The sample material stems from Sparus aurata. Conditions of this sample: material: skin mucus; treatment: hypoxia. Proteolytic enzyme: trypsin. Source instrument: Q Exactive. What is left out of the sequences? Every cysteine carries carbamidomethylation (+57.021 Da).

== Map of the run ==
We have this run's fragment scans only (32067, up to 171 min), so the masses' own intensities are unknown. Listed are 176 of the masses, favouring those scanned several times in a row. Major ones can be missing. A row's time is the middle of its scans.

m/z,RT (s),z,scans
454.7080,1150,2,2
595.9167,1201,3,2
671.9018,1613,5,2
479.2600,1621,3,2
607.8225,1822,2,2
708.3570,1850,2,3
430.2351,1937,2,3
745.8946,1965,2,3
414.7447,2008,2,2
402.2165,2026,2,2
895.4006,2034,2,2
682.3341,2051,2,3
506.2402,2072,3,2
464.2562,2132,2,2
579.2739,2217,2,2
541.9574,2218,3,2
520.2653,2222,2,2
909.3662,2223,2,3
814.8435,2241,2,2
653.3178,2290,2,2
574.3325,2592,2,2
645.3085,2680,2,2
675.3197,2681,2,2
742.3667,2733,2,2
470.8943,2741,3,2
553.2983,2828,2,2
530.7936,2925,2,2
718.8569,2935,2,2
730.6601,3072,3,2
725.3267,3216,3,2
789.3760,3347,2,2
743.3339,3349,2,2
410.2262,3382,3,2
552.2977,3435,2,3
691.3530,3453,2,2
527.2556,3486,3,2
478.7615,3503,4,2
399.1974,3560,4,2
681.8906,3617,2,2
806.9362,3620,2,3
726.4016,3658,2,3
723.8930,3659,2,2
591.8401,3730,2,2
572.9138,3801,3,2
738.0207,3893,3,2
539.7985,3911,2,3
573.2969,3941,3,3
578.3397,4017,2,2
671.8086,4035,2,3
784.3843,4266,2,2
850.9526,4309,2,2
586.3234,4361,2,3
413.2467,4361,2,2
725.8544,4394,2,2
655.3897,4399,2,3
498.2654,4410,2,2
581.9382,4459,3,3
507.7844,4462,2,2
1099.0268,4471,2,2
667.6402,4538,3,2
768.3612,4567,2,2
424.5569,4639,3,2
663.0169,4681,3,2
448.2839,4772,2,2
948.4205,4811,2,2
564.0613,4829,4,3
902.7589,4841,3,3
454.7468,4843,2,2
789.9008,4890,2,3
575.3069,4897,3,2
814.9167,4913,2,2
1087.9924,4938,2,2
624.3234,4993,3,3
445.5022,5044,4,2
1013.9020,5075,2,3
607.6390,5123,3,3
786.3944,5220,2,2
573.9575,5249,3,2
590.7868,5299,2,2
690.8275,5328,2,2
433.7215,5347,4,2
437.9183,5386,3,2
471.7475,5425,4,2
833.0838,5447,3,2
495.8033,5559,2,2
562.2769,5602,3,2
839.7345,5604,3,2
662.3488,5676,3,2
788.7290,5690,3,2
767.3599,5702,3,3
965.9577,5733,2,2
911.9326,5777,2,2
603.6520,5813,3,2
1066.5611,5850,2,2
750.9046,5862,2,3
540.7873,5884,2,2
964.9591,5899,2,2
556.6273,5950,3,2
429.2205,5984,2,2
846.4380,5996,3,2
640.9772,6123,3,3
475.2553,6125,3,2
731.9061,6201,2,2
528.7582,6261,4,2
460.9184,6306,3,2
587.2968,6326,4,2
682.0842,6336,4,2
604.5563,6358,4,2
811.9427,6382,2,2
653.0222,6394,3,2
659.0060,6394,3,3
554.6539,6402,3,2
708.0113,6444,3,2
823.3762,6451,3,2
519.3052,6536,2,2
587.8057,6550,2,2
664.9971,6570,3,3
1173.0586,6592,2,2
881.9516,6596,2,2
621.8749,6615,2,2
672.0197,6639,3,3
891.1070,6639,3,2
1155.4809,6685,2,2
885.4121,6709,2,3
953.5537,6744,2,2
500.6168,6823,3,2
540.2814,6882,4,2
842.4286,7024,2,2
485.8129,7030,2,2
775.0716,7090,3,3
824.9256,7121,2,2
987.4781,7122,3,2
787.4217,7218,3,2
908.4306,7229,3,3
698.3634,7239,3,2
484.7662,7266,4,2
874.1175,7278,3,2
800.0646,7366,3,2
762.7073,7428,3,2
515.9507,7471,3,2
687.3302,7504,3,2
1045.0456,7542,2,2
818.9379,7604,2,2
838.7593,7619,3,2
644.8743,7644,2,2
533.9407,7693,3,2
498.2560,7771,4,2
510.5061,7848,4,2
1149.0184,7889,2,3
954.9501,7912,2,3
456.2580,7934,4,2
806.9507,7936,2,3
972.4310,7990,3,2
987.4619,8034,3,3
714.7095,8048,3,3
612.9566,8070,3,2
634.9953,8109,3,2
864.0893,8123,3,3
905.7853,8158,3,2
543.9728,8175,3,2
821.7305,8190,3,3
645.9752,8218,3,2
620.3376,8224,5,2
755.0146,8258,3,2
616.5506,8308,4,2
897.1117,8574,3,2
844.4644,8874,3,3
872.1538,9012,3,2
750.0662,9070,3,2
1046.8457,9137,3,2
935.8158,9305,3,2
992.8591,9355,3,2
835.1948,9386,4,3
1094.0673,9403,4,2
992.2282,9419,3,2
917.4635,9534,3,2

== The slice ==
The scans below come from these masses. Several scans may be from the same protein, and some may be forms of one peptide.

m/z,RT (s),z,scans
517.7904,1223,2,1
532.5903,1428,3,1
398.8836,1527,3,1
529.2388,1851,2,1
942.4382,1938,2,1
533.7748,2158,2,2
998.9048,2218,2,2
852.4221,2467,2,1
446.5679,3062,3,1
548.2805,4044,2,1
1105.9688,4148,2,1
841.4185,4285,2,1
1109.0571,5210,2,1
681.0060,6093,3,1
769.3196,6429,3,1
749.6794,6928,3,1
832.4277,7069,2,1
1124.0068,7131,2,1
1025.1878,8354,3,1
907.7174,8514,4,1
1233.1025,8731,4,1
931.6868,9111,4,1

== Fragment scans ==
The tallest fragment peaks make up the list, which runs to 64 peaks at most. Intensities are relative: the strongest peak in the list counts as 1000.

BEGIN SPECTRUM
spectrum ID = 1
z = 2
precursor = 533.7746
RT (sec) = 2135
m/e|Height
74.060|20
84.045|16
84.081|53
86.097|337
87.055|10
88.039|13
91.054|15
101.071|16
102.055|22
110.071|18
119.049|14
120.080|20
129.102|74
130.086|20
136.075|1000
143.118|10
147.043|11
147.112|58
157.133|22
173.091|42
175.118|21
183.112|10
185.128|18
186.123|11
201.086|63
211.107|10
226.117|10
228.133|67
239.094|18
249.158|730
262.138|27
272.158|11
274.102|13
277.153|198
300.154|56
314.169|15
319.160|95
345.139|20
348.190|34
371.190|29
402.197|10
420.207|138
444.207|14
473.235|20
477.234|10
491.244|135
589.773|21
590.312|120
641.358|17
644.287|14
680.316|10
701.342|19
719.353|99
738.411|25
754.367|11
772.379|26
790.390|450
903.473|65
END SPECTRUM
Peptide candidates:
  YLAEVATGDK, probability 0.99
Explained peaks: 74.060 (immonium T) | 84.045 (immonium E-H2O) | 84.081 (immonium K-NH3) | 86.097 (immonium L/I) | 88.039 (immonium D) | 102.055 (immonium E) | 129.102 (y1-H2O) | 130.086 (y1-NH3) | 136.075 (immonium Y) | 147.112 (y1) | 157.133 (LA-CO internal) | 173.091 (AT internal) | 185.128 (LA internal) | 201.086 (AE internal) | 249.158 (a2) | 262.138 (y2) | 272.158 (VAT internal) | 274.102 (TGD internal) | 277.153 (b2) | 300.154 (AEV internal) | 314.169 (LAE internal) | 319.160 (y3) | 345.139 (ATGD internal) | 348.190 (b3) | 371.190 (AEVA internal) | 402.197 (y4-H2O) | 420.207 (y4) | 473.235 (y5-H2O) | 477.234 (b4) | 491.244 (y5) | 590.312 (y6) | 701.342 (y7-H2O) | 719.353 (y7) | 772.379 (y8-H2O) | 790.390 (y8) | 903.473 (y9)

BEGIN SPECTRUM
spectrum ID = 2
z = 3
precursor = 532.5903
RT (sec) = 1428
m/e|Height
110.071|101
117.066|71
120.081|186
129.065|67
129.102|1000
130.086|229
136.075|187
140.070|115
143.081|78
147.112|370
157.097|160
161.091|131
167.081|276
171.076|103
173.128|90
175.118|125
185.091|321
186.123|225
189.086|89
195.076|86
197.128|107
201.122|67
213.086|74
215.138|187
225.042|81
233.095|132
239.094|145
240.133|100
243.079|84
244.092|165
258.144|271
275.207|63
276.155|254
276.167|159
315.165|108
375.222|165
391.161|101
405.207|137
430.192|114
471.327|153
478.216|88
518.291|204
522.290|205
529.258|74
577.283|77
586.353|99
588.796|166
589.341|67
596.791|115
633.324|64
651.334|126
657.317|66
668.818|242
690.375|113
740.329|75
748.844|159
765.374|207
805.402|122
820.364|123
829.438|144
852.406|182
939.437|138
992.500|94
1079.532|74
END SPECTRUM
Peptide candidates:
  VGKEDQSSNEFVEK, probability 0.99
Explained peaks: 120.081 (immonium F) | 129.102 (a2) | 130.086 (y1-NH3) | 147.112 (y1) | 157.097 (b2) | 186.123 (GK internal) | 244.092 (DQ internal) | 258.144 (y2-H2O) | 276.155 (y2) | 315.165 (GKE internal) | 375.222 (y3) | 391.161 (NEF internal) | 430.192 (GKED internal) | 522.290 (y4) | 529.258 (b5) | 633.324 (y5-H2O) | 651.334 (y5) | 657.317 (b6) | 740.329 (y13-NH3^2) | 748.844 (y13^2) | 765.374 (y6) | 852.406 (y7) | 939.437 (y8)

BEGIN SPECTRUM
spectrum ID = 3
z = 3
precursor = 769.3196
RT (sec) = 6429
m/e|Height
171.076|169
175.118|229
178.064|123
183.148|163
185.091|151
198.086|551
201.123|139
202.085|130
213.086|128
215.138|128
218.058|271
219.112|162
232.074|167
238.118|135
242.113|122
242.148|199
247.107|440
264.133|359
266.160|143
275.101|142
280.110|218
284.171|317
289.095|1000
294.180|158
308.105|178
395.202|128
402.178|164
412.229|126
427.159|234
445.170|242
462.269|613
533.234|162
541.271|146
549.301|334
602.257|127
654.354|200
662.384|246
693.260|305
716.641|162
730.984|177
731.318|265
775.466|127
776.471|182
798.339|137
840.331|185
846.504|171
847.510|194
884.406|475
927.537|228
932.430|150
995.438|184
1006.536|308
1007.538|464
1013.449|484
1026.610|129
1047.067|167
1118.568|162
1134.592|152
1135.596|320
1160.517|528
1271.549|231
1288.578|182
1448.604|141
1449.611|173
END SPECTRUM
Peptide candidates:
  QYSTACFCQFEDDLEQHK, probability 0.99
Explained peaks: 264.133 (a2) | 266.160 (y2-H2O) | 275.101 (b2-NH3) | 284.171 (y2) | 395.202 (y3-NH3) | 412.229 (y3) | 533.234 (b5-H2O) | 541.271 (y4) | 654.354 (y5) | 693.260 (b6-H2O) | 798.339 (y12^2) | 840.331 (b7-H2O) | 884.406 (y7) | 995.438 (y8-H2O) | 1013.449 (y8) | 1160.517 (y9) | 1271.549 (y10-NH3) | 1288.578 (y10) | 1448.604 (y11) | 1449.611 (y11 iso1)
Probable co-eluting peptide: GCALQCAILSPAFK, 2+, precursor 768.39. Ions: 218.058 (b2) | 289.095 (b3) | 294.180 (y2) | 402.178 (b4) | 462.269 (y4) | 549.301 (y5) | 662.384 (y6) | 775.466 (y7) | 846.504 (y8) | 1006.536 (y9) | 1134.592 (y10)

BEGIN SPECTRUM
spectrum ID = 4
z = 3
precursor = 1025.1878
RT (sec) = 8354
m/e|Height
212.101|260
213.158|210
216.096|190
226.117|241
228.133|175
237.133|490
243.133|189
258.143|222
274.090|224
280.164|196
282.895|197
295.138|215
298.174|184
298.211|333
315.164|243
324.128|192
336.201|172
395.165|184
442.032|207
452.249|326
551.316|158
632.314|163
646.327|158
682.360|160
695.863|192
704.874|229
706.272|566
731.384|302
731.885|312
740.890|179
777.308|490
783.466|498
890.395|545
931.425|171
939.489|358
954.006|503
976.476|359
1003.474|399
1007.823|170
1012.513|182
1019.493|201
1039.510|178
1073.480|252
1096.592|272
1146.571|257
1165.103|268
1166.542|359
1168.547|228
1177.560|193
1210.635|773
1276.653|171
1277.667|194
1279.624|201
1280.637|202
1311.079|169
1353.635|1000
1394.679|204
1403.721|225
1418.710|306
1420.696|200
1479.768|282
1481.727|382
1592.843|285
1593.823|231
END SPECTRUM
Peptide candidates:
  VVVLESRPTDNPTALSNLYILAGHENSY as its M+1 isotope, probability 0.70
  VVVLESRPTDNPTALSN[Deamidated]LYILAGHENSY, probability 0.20
Explained peaks (best match): 298.211 (b3) | 315.164 (LSN internal) | 324.128 (GHE internal) | 395.165 (AGHE internal) | 695.863 (b13-H2O^2) | 704.874 (b13^2) | 706.272 (y6) | 731.384 (b14-H2O^2) | 731.885 (b14-NH3^2) | 777.308 (y7) | 783.466 (b7) | 890.395 (y8) | 954.006 (b18^2) | 1003.474 (y9) | 1096.592 (b10) | 1166.542 (y10) | 1210.635 (b11) | 1279.624 (y11) | 1280.637 (y11 iso1) | 1479.768 (b14) | 1592.843 (b15)

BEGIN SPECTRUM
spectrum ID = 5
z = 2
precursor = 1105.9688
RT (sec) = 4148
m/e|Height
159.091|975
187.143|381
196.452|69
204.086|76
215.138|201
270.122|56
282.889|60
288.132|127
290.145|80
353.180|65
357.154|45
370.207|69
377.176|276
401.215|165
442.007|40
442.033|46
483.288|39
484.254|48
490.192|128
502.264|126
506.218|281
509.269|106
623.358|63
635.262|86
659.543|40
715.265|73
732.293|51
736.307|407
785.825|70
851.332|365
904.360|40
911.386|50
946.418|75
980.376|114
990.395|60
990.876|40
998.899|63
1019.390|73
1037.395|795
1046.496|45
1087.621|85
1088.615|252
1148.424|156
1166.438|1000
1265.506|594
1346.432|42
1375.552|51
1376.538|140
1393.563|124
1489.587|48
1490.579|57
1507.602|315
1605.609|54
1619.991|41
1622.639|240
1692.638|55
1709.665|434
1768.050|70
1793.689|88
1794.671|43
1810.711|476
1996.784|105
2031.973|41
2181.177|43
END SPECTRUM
Peptide candidates:
  TLWTSDNQVEGEDTEESRD, probability 0.99
Explained peaks: 159.091 (immonium W) | 187.143 (a2) | 215.138 (b2) | 270.122 (WT-H2O internal) | 288.132 (WT internal) | 290.145 (y2) | 377.176 (y3) | 401.215 (b3) | 484.254 (b4-H2O) | 490.192 (WTSD internal) | 502.264 (b4) | 506.218 (y4) | 635.262 (y5) | 736.307 (y6) | 851.332 (y7) | 946.418 (b8) | 980.376 (y8) | 998.899 (y17^2) | 1019.390 (y9-H2O) | 1037.395 (y9) | 1148.424 (y10-H2O) | 1166.438 (y10) | 1265.506 (y11) | 1375.552 (y12-H2O) | 1376.538 (y12-NH3) | 1393.563 (y12) | 1489.587 (y13-H2O) | 1490.579 (y13-NH3) | 1507.602 (y13) | 1605.609 (y14-NH3) | 1622.639 (y14) | 1692.638 (y15-NH3) | 1709.665 (y15) | 1793.689 (y16-NH3) | 1810.711 (y16) | 1996.784 (y17)

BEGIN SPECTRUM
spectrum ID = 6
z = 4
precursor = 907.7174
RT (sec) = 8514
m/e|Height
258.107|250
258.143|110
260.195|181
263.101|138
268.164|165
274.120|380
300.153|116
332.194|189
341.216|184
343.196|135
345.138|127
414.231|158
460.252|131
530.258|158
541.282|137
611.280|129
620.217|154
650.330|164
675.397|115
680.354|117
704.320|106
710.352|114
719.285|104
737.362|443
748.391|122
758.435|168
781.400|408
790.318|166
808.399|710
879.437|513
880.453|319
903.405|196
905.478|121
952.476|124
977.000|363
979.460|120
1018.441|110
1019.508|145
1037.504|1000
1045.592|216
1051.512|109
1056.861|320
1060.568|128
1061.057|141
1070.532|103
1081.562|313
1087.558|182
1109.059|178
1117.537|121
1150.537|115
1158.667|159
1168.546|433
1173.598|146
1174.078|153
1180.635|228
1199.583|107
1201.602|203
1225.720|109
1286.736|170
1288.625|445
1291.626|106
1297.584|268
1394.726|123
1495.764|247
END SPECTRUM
Peptide candidates:
  AFLQPPMEGVVLETYGSGNAPDNRPDLLEELKK, probability 0.60
Explained peaks: 332.194 (b3) | 460.252 (b4) | 905.478 (y25^3) | 977.000 (y18^2) | 1056.861 (y29^3) | 1070.532 (b10) | 1109.059 (y20^2) | 1173.598 (y21^2) | 1394.726 (b13-NH3) | 1495.764 (b14-NH3)

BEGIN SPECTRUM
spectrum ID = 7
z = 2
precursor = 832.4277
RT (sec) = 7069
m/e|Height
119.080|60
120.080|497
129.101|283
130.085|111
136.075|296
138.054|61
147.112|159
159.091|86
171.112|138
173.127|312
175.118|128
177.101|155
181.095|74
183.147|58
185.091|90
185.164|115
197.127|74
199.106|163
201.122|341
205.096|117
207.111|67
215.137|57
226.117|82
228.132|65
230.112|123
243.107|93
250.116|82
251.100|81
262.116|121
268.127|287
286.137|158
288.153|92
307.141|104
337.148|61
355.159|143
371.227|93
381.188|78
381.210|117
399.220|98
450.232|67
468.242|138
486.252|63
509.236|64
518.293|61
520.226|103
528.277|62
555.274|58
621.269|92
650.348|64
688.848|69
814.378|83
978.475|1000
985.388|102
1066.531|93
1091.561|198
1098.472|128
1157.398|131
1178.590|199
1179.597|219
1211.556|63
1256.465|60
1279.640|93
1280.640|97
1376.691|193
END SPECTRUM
Peptide candidates:
  SLSPTSIFPLTGCQR, probability 0.99
Explained peaks: 120.080 (immonium F) | 171.112 (PT-CO internal) | 173.127 (a2) | 175.118 (y1) | 181.095 (PT-H2O internal) | 185.091 (SP internal) | 197.127 (LT-H2O internal) | 199.106 (PT internal) | 201.122 (b2) | 215.137 (LT internal) | 268.127 (SPT-H2O internal) | 286.137 (SPT internal) | 288.153 (b3) | 399.220 (LSPT internal) | 468.242 (b5-H2O) | 486.252 (b5) | 520.226 (y4) | 555.274 (b6-H2O) | 621.269 (y5) | 688.848 (y12^2) | 814.378 (y7-NH3) | 978.475 (y8) | 1091.561 (y9) | 1178.590 (y10) | 1179.597 (y10 iso1) | 1279.640 (y11) | 1280.640 (y11 iso1) | 1376.691 (y12)

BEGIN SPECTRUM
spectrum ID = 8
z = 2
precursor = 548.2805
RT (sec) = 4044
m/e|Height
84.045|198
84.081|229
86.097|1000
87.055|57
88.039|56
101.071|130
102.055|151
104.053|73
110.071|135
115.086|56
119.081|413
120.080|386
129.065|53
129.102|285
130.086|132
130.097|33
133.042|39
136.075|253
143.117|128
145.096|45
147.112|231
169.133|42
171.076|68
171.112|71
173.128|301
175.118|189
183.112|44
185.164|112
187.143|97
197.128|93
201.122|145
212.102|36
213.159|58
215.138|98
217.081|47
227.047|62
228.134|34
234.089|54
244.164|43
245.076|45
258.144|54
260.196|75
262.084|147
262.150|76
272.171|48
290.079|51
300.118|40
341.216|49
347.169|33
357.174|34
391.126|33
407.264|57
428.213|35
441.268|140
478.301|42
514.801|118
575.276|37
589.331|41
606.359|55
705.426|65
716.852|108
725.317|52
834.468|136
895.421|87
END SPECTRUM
Peptide candidates:
  TCEVQAFLK, probability 0.99
Explained peaks: 84.045 (immonium E-H2O) | 84.081 (immonium K-NH3) | 86.097 (immonium L/I) | 101.071 (immonium Q) | 102.055 (immonium E) | 120.080 (immonium F) | 129.102 (y1-H2O) | 130.086 (y1-NH3) | 133.042 (immonium C(cam)) | 147.112 (y1) | 234.089 (a2) | 260.196 (y2) | 262.084 (b2) | 347.169 (QAF internal) | 357.174 (EVQ internal) | 391.126 (b3) | 407.264 (y3) | 428.213 (EVQA internal) | 478.301 (y4) | 589.331 (y5-NH3) | 606.359 (y5) | 705.426 (y6) | 834.468 (y7)

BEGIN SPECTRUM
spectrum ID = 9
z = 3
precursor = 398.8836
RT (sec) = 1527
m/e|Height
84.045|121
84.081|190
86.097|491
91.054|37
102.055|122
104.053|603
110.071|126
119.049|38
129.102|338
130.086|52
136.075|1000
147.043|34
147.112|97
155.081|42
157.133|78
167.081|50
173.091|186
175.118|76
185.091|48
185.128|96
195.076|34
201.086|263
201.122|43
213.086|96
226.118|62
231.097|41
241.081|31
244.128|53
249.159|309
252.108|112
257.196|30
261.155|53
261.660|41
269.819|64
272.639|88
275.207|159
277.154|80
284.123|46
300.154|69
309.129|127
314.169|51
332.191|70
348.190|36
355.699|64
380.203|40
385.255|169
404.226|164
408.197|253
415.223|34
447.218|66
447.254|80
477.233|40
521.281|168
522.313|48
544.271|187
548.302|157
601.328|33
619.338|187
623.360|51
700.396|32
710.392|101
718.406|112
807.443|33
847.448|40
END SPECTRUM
Against scan 1, this peptide measures about 128.09 Da heavier. The peaks in common include scan 1's b2, b3, b4 and y1. Shifted by that mass: that scan's y3 to 447.254 (y4 here), y4 to 548.302 (y5 here), y5 to 619.338 (y6 here), y6 to 718.406 (y7 here), y7 to 847.448 (y8 here).
Peptide candidates:
  YLAEVATGDKK, probability 0.99
Explained peaks: 84.045 (immonium E-H2O) | 84.081 (immonium K-NH3) | 86.097 (immonium L/I) | 102.055 (immonium E) | 129.102 (y1-H2O) | 130.086 (y1-NH3) | 136.075 (immonium Y) | 147.112 (y1) | 249.159 (a2) | 257.196 (y2-H2O) | 275.207 (y2) | 277.154 (b2) | 300.154 (AEV internal) | 314.169 (LAE internal) | 348.190 (b3) | 415.223 (y8-H2O^2) | 447.254 (y4) | 477.233 (b4) | 548.302 (y5) | 601.328 (y6-H2O) | 619.338 (y6) | 700.396 (y7-H2O) | 718.406 (y7) | 847.448 (y8)
Probable co-eluting peptide: EEMPSTHPIR, 3+, precursor 399.53. Ions: 175.118 (y1) | 385.255 (y3) | 522.313 (y4) | 623.360 (y5) | 710.392 (y6) | 807.443 (y7)

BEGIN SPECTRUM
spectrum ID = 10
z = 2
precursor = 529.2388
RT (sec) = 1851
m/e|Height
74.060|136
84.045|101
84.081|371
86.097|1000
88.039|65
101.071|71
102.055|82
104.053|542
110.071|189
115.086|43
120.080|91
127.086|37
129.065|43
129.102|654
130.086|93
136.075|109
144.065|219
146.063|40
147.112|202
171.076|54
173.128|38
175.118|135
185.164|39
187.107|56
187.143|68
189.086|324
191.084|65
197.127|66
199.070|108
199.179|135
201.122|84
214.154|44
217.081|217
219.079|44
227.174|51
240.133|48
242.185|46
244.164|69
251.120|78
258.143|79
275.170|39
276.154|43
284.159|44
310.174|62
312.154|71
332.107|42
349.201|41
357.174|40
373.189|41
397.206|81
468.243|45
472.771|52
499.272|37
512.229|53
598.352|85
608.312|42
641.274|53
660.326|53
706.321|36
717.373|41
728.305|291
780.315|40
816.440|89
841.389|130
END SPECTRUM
Peptide candidates:
  DTLSEDSYK, probability 0.99
Explained peaks: 74.060 (immonium T) | 84.045 (immonium E-H2O) | 84.081 (immonium K-NH3) | 86.097 (immonium L/I) | 88.039 (a1) | 102.055 (immonium E) | 129.102 (y1-H2O) | 130.086 (y1-NH3) | 136.075 (immonium Y) | 147.112 (y1) | 189.086 (a2) | 199.070 (b2-H2O) | 217.081 (b2) | 310.174 (y2) | 312.154 (b3-H2O) | 332.107 (SED internal) | 397.206 (y3) | 512.229 (y4) | 641.274 (y5) | 728.305 (y6) | 841.389 (y7)

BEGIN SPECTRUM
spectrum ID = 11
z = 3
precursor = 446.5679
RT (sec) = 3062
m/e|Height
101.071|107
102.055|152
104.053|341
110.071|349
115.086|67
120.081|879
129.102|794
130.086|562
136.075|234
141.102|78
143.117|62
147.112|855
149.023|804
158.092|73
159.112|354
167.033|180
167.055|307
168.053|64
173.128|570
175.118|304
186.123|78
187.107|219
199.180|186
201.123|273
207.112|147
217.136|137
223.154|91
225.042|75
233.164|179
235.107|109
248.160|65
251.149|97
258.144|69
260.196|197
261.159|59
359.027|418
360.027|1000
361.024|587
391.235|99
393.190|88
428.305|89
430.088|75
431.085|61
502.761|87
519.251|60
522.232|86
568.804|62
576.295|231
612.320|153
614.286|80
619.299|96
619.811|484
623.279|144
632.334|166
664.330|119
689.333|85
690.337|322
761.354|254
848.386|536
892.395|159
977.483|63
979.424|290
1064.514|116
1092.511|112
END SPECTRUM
Peptide candidates:
  VSFARPSSDMIK, probability 0.99
Explained peaks: 104.053 (immonium M) | 120.081 (immonium F) | 129.102 (y1-H2O) | 130.086 (y1-NH3) | 147.112 (y1) | 159.112 (a2) | 187.107 (b2) | 260.196 (y2) | 391.235 (y3) | 502.761 (y9^2) | 576.295 (y10^2) | 619.811 (y11^2)

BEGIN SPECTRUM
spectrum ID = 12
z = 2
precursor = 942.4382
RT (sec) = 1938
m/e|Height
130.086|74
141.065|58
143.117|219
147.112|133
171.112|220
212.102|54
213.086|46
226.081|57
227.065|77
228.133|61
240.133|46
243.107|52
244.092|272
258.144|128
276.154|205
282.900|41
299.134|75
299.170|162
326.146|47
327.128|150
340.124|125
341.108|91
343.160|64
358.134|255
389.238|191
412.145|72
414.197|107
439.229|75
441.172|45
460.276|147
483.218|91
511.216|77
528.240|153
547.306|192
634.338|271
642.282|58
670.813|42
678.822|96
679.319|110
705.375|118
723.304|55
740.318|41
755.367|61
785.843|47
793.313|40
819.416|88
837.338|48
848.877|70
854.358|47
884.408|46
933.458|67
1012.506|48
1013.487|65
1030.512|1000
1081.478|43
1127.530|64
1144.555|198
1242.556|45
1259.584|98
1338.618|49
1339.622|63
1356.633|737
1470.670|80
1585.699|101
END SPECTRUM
Peptide candidates:
  AVQDNPDNPNNASSAIEK, probability 0.99
Explained peaks: 130.086 (y1-NH3) | 143.117 (a2) | 147.112 (y1) | 171.112 (b2) | 212.102 (NP internal) | 213.086 (PD internal) | 228.133 (VQ internal) | 244.092 (QD internal) | 258.144 (y2-H2O) | 276.154 (y2) | 299.170 (b3) | 326.146 (NPN internal) | 327.128 (DNP internal) | 343.160 (VQD internal) | 358.134 (QDN internal) | 389.238 (y3) | 414.197 (b4) | 441.172 (NPDN internal) | 460.276 (y4) | 511.216 (b5-NH3) | 528.240 (b5) | 547.306 (y5) | 634.338 (y6) | 678.822 (y13^2) | 679.319 (y13^2 iso1) | 705.375 (y7) | 740.318 (b7) | 819.416 (y8) | 837.338 (b8-NH3) | 848.877 (y16-NH3^2) | 854.358 (b8) | 933.458 (y9) | 1012.506 (y10-H2O) | 1013.487 (y10-NH3) | 1030.512 (y10) | 1127.530 (y11-NH3) | 1144.555 (y11) | 1242.556 (y12-NH3) | 1259.584 (y12) | 1338.618 (y13-H2O) | 1339.622 (y13-H2O iso1) | 1356.633 (y13) | 1470.670 (y14) | 1585.699 (y15)

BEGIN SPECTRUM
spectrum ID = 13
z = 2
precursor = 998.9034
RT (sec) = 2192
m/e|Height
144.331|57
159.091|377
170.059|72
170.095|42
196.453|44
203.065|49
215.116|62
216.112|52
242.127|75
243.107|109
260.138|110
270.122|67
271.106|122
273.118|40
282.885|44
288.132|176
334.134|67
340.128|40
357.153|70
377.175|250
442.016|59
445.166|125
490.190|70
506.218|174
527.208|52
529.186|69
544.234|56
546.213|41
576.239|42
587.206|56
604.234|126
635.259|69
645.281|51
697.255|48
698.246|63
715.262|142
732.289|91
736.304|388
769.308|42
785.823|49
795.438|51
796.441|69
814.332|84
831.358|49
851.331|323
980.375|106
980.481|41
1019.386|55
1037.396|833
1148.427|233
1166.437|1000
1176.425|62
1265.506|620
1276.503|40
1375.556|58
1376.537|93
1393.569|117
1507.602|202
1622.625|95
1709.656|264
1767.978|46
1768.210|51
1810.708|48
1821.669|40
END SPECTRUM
Compared with scan 5, the neutral mass is about 214.13 Da lighter. Recurring here: that scan's y9, y10, y11, y12, y13, y14, y15 and y16. Moved by the same mass: that scan's b4 to 288.132 (b2 here), b8 to 732.289 (b6 here).
Peptide candidates:
  WTSDNQVEGEDTEESRD, probability 0.99
Explained peaks: 159.091 (immonium W) | 203.065 (SD internal) | 243.107 (NQ internal) | 260.138 (a2) | 270.122 (b2-H2O) | 273.118 (y2-NH3) | 288.132 (b2) | 357.153 (b3-H2O) | 377.175 (y3) | 445.166 (SDNQ internal) | 490.190 (b4) | 506.218 (y4) | 576.239 (a5) | 587.206 (b5-NH3) | 604.234 (b5) | 635.259 (y5) | 715.262 (b6-NH3) | 732.289 (b6) | 736.304 (y6) | 814.332 (b7-NH3) | 831.358 (b7) | 851.331 (y7) | 980.375 (y8) | 1019.386 (y9-H2O) | 1037.396 (y9) | 1148.427 (y10-H2O) | 1166.437 (y10) | 1265.506 (y11) | 1375.556 (y12-H2O) | 1376.537 (y12-NH3) | 1393.569 (y12) | 1507.602 (y13) | 1622.625 (y14) | 1709.656 (y15) | 1810.708 (y16)

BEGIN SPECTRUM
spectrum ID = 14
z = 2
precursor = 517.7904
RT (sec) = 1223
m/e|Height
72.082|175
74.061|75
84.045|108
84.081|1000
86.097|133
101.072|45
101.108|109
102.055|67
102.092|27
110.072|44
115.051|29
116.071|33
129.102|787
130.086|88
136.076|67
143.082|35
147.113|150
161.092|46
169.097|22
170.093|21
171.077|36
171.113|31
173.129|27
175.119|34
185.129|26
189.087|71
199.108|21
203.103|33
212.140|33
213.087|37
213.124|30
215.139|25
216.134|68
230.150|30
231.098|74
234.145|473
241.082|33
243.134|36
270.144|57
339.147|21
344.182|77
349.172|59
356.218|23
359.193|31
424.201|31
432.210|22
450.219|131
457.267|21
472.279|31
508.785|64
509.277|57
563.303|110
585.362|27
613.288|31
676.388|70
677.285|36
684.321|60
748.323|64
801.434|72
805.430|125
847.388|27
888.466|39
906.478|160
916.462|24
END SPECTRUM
Peptide candidates:
  KTEIITDSK, probability 0.99
Explained peaks: 74.061 (immonium T) | 84.045 (immonium E-H2O) | 84.081 (immonium K-NH3) | 86.097 (immonium L/I) | 101.108 (a1) | 102.055 (immonium E) | 129.102 (y1-H2O) | 130.086 (y1-NH3) | 147.113 (y1) | 212.140 (b2-H2O) | 213.124 (b2-NH3) | 216.134 (y2-H2O) | 230.150 (b2) | 234.145 (y2) | 344.182 (TEI internal) | 349.172 (y3) | 356.218 (EII internal) | 359.193 (b3) | 432.210 (y4-H2O) | 450.219 (y4) | 457.267 (TEII internal) | 472.279 (b4) | 508.785 (prec-H2O^2) | 509.277 (prec-NH3^2) | 563.303 (y5) | 585.362 (b5) | 676.388 (y6) | 801.434 (b7) | 805.430 (y7) | 888.466 (b8) | 906.478 (y8)

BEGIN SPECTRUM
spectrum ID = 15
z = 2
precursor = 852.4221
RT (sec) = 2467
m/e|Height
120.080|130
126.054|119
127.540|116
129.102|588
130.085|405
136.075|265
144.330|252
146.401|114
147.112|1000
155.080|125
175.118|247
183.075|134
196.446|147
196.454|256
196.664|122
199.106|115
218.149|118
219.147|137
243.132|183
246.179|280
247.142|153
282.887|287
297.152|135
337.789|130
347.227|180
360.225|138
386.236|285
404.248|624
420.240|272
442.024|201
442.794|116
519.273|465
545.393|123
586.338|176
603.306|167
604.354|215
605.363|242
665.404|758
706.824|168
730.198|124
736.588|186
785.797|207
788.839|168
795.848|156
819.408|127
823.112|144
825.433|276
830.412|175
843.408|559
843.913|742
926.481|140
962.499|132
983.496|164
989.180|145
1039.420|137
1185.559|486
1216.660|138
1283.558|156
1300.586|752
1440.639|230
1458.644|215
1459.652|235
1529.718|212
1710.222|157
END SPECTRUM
Peptide candidates:
  RGPQLICTGSDDGTVK, probability 0.99
Explained peaks: 129.102 (y1-H2O) | 130.085 (y1-NH3) | 147.112 (y1) | 155.080 (GP internal) | 246.179 (y2) | 347.227 (y3) | 386.236 (y4-H2O) | 404.248 (y4) | 519.273 (y5) | 665.404 (b6) | 825.433 (b7) | 843.408 (prec-H2O^2) | 843.913 (prec-H2O^2 iso1) | 926.481 (b8) | 983.496 (b9) | 1039.420 (y10) | 1185.559 (b11) | 1283.558 (b12-NH3) | 1300.586 (b12) | 1440.639 (b14-H2O) | 1458.644 (b14) | 1459.652 (b14 iso1) | 1529.718 (y15-H2O)

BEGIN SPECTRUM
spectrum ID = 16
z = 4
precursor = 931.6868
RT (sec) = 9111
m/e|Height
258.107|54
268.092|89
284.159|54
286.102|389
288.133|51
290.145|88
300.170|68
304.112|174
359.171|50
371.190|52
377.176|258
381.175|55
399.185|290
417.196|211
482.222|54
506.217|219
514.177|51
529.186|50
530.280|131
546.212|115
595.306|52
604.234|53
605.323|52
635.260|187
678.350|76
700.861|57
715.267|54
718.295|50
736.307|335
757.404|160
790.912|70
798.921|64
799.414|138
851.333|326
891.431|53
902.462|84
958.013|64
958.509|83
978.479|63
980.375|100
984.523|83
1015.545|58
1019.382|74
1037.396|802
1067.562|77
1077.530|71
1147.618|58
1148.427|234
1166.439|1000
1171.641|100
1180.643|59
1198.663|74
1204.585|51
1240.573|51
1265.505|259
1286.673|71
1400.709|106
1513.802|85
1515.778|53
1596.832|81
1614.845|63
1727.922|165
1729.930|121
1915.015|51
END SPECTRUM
Compared with scan 5, the neutral mass is about 1512.80 Da heavier. The peaks in common include scan 5's y4, y5, y6, y7, y8, y9, y10 and y11. Shifted by that mass: that scan's b2 to 1727.922 (b15 here).
Peptide candidates:
  DSTLIMQLLRDNLTLWTSDNQVEGEDTEESRD, probability 0.99
Explained peaks: 286.102 (b3-H2O) | 288.133 (WT internal) | 290.145 (y2) | 300.170 (LW internal) | 304.112 (b3) | 377.176 (y3) | 399.185 (b4-H2O) | 417.196 (b4) | 506.217 (y4) | 530.280 (b5) | 635.260 (y5) | 700.861 (b12^2) | 718.295 (y6-H2O) | 736.307 (y6) | 757.404 (b13^2) | 798.921 (b14-H2O^2) | 799.414 (b14-NH3^2) | 851.333 (y7) | 902.462 (b8) | 980.375 (y8) | 1015.545 (b9) | 1019.382 (y9-H2O) | 1037.396 (y9) | 1148.427 (y10-H2O) | 1166.439 (y10) | 1171.641 (b10) | 1265.505 (y11) | 1286.673 (b11) | 1400.709 (b12) | 1513.802 (b13) | 1596.832 (b14-H2O) | 1614.845 (b14) | 1727.922 (b15)

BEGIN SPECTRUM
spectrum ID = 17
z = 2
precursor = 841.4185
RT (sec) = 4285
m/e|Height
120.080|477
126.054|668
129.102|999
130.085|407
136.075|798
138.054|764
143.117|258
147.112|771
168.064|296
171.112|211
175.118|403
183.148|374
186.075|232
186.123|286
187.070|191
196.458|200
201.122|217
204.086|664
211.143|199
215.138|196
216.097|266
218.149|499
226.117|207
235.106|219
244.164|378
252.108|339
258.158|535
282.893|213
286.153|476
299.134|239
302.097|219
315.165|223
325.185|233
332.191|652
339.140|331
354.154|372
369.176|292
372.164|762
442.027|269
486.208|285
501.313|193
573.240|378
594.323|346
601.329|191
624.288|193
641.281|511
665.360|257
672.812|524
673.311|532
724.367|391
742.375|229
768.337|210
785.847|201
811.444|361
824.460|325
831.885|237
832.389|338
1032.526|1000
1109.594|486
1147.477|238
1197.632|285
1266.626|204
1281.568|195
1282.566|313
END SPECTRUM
Peptide candidates:
  AYHNSPAYLAYVNAK, probability 0.99
Explained peaks: 129.102 (y1-H2O) | 130.085 (y1-NH3) | 136.075 (immonium Y) | 147.112 (y1) | 201.122 (y2-NH3) | 218.149 (y2) | 235.106 (b2) | 299.134 (NSP internal) | 315.165 (y3-NH3) | 332.191 (y3) | 339.140 (HNS internal) | 354.154 (b3-H2O) | 372.164 (b3) | 486.208 (b4) | 573.240 (b5) | 594.323 (y5) | 665.360 (y6) | 724.367 (y13^2) | 1109.594 (y10)

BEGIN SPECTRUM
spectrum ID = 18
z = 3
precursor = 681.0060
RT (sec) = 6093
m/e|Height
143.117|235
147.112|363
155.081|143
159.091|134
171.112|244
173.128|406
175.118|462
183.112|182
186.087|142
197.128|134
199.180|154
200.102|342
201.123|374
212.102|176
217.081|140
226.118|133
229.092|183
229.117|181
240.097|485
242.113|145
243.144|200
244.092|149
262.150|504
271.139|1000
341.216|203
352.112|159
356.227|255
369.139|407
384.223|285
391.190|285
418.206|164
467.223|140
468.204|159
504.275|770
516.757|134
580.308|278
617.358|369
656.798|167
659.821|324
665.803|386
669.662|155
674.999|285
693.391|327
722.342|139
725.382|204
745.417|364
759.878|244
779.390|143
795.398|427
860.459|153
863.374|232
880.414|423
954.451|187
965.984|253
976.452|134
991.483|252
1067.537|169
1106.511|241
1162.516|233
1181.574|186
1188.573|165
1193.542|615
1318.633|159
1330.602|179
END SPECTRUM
Peptide candidates:
  QQEVLIHSDMDQILESR, probability 0.99
Explained peaks: 175.118 (y1) | 201.123 (EV-CO internal) | 217.081 (ES internal) | 229.117 (EV internal) | 240.097 (b2-NH3) | 244.092 (DQ internal) | 262.150 (y2) | 369.139 (b3-NH3) | 391.190 (y3) | 467.223 (b4-H2O) | 468.204 (b4-NH3) | 504.275 (y4) | 516.757 (b9-H2O^2) | 580.308 (b5-H2O) | 617.358 (y5) | 656.798 (y11-H2O^2) | 665.803 (y11^2) | 674.999 (prec-H2O^3) | 693.391 (b6-H2O) | 722.342 (y12^2) | 745.417 (y6) | 991.483 (y8) | 1106.511 (y9) | 1193.542 (y10) | 1330.602 (y11)

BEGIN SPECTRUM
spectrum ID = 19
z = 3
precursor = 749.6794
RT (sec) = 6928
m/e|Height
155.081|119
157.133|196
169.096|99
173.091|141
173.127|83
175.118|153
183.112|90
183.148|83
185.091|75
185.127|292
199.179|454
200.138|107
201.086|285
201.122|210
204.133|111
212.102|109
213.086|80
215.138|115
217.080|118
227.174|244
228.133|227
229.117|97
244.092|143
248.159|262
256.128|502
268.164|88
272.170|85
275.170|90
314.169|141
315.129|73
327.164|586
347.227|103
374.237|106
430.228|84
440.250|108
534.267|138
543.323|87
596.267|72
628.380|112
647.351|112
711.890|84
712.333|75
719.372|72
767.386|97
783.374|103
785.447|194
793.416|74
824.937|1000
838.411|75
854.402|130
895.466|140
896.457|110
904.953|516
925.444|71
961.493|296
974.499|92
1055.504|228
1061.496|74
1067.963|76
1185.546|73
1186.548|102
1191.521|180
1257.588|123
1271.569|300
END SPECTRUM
Peptide candidates:
  LAEQAERYDDMAAAM[Oxidation]MSVTK, probability 0.45
  LAEQAERYDDMAAAMM[Oxidation]SVTK, probability 0.45
Explained peaks (best match): 157.133 (a2) | 185.127 (b2) | 248.159 (y2) | 314.169 (b3) | 347.227 (y3) | 596.267 (b10^2) | 712.333 (y6) | 719.372 (y7-CH4SO) | 783.374 (y7) | 854.402 (y8) | 925.444 (y9) | 1191.521 (b10)

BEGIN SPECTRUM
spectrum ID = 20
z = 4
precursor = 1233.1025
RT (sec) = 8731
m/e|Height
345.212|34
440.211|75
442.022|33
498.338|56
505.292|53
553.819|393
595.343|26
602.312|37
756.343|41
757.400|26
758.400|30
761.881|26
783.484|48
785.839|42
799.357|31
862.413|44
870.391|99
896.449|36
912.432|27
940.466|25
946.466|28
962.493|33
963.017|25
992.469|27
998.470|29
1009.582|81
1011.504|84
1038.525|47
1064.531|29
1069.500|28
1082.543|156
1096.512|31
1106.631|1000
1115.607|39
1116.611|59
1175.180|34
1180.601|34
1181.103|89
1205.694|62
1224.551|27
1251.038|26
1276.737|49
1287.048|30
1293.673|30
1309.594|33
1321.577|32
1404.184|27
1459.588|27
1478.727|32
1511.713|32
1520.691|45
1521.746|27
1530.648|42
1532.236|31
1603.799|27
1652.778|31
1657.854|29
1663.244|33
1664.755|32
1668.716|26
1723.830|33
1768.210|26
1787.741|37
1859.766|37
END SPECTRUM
Peptide candidates: unassigned

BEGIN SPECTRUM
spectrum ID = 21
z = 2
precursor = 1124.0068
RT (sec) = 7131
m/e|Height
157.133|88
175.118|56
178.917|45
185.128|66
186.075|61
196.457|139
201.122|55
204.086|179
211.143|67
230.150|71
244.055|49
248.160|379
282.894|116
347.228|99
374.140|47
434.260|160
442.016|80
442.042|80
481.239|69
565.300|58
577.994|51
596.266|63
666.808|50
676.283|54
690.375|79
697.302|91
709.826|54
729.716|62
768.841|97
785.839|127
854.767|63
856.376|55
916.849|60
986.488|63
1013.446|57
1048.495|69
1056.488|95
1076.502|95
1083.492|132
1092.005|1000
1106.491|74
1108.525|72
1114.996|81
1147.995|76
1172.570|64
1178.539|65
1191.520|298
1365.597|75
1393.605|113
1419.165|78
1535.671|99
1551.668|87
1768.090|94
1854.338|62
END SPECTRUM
Peptide candidates:
  LAEQAERYDDMAAAM[Oxidation]MSVTK, probability 0.85
Explained peaks: 157.133 (a2) | 185.128 (b2) | 230.150 (y2-H2O) | 248.160 (y2) | 347.228 (y3) | 434.260 (y4) | 565.300 (y5) | 596.266 (b10^2) | 697.302 (b12^2) | 1056.488 (y10) | 1076.502 (b9) | 1092.005 (prec-CH4SO^2) | 1114.996 (prec-H2O^2) | 1191.520 (b10) | 1393.605 (b12) | 1535.671 (b14)

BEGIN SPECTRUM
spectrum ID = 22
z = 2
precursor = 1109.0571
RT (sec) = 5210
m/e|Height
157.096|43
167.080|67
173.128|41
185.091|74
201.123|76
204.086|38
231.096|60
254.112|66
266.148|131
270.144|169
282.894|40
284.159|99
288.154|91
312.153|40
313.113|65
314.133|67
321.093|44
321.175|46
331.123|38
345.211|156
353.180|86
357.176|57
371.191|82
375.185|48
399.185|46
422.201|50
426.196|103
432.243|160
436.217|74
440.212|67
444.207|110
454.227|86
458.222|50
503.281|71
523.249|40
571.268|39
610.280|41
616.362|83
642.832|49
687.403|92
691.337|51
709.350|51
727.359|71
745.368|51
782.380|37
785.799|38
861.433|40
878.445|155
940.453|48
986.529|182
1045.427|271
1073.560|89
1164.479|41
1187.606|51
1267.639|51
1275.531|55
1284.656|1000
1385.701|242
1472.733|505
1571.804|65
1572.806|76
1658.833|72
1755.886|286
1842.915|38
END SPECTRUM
Peptide candidates:
  SSLSSPSVSTPNSPAMALASPTK, probability 0.99
Explained peaks: 157.096 (SP-CO internal) | 167.080 (SP-H2O internal) | 173.128 (SL-CO internal) | 185.091 (SP internal) | 201.123 (SL internal) | 266.148 (PSV-H2O internal) | 270.144 (b3-H2O) | 284.159 (PSV internal) | 288.154 (b3) | 345.211 (y3) | 357.176 (b4-H2O) | 371.191 (SPSV internal) | 375.185 (b4) | 432.243 (y4) | 444.207 (b5-H2O) | 503.281 (y5) | 616.362 (y6) | 642.832 (y13^2) | 687.403 (y7) | 727.359 (b8-H2O) | 745.368 (b8) | 878.445 (y18^2) | 986.529 (y10) | 1073.560 (y11) | 1187.606 (y12) | 1267.639 (y13-NH3) | 1284.656 (y13) | 1385.701 (y14) | 1472.733 (y15) | 1571.804 (y16) | 1572.806 (y16 iso1) | 1658.833 (y17) | 1755.886 (y18) | 1842.915 (y19)

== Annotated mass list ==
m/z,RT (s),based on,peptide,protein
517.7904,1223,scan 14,KTEIITDSK,"Tyrosine 3-monooxygenase/tryptophan 5-monooxygenase activation protein, beta polypeptide like (A0A671V5M6)"
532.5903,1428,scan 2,VGKEDQSSNEFVEK,SNX2
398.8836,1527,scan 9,YLAEVATGDKK,"Tyrosine 3-monooxygenase/tryptophan 5-monooxygenase activation protein, beta polypeptide like (A0A671V5M6)"
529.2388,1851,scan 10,DTLSEDSYK,"Tyrosine 3-monooxygenase/tryptophan 5-monooxygenase activation protein, beta polypeptide like (A0A671V5M6)"
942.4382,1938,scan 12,AVQDNPDNPNNASSAIEK,niban1a
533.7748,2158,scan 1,YLAEVATGDK,"Tyrosine 3-monooxygenase/tryptophan 5-monooxygenase activation protein, beta polypeptide like (A0A671V5M6)"
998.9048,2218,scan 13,WTSDNQVEGEDTEESRD,"Tyrosine 3-monooxygenase/tryptophan 5-monooxygenase activation protein, beta polypeptide like (A0A671V5M6)"
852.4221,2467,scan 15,RGPQLICTGSDDGTVK,SNRNP40
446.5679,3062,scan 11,VSFARPSSDMIK,ELAVL1
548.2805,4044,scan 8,TCEVQAFLK,niban1a
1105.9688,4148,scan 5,TLWTSDNQVEGEDTEESRD,"Tyrosine 3-monooxygenase/tryptophan 5-monooxygenase activation protein, beta polypeptide like (A0A671V5M6)"
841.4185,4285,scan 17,AYHNSPAYLAYVNAK,SMARCE1
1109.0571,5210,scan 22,SSLSSPSVSTPNSPAMALASPTK,niban1a
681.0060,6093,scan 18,QQEVLIHSDMDQILESR,niban1a
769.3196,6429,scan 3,QYSTACFCQFEDDLEQHK,niban1a
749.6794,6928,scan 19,LAEQAERYDDMAAAM[Oxidation]MSVTK (site uncertain),"Tyrosine 3-monooxygenase/tryptophan 5-monooxygenase activation protein, beta polypeptide like (A0A671V5M6)"
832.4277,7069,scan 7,SLSPTSIFPLTGCQR,THOC6
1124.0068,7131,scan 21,LAEQAERYDDMAAAM[Oxidation]MSVTK,"Tyrosine 3-monooxygenase/tryptophan 5-monooxygenase activation protein, beta polypeptide like (A0A671V5M6)"
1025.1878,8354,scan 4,VVVLESRPTDNPTALSNLYILAGHENSY as its M+1 isotope (uncertain),MAP4K5
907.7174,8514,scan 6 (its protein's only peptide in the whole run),AFLQPPMEGVVLETYGSGNAPDNRPDLLEELKK (uncertain),"ASPG, if the peptide is right (rests on one peptide)"
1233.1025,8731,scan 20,unknown,-
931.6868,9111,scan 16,DSTLIMQLLRDNLTLWTSDNQVEGEDTEESRD,"Tyrosine 3-monooxygenase/tryptophan 5-monooxygenase activation protein, beta polypeptide like (A0A671V5M6)"

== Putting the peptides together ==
- Scans 1, 5, 9, 10, 13, 14, 16, 19 and 21: 8 peptides of Tyrosine 3-monooxygenase/tryptophan 5-monooxygenase activation protein, beta polypeptide like (LOC115567184, A0A671V5M6). These scans cover residues 15-34, 132-150 and 208-248 of its 248 residues.
- Scans 3, 8, 12, 18 and 22: 5 peptides of Niban apoptosis regulator 1a (niban1a, A0A671URX7). These scans cover residues 35-52, 205-213, 302-318, 454-471 and 578-600 of its 981 residues.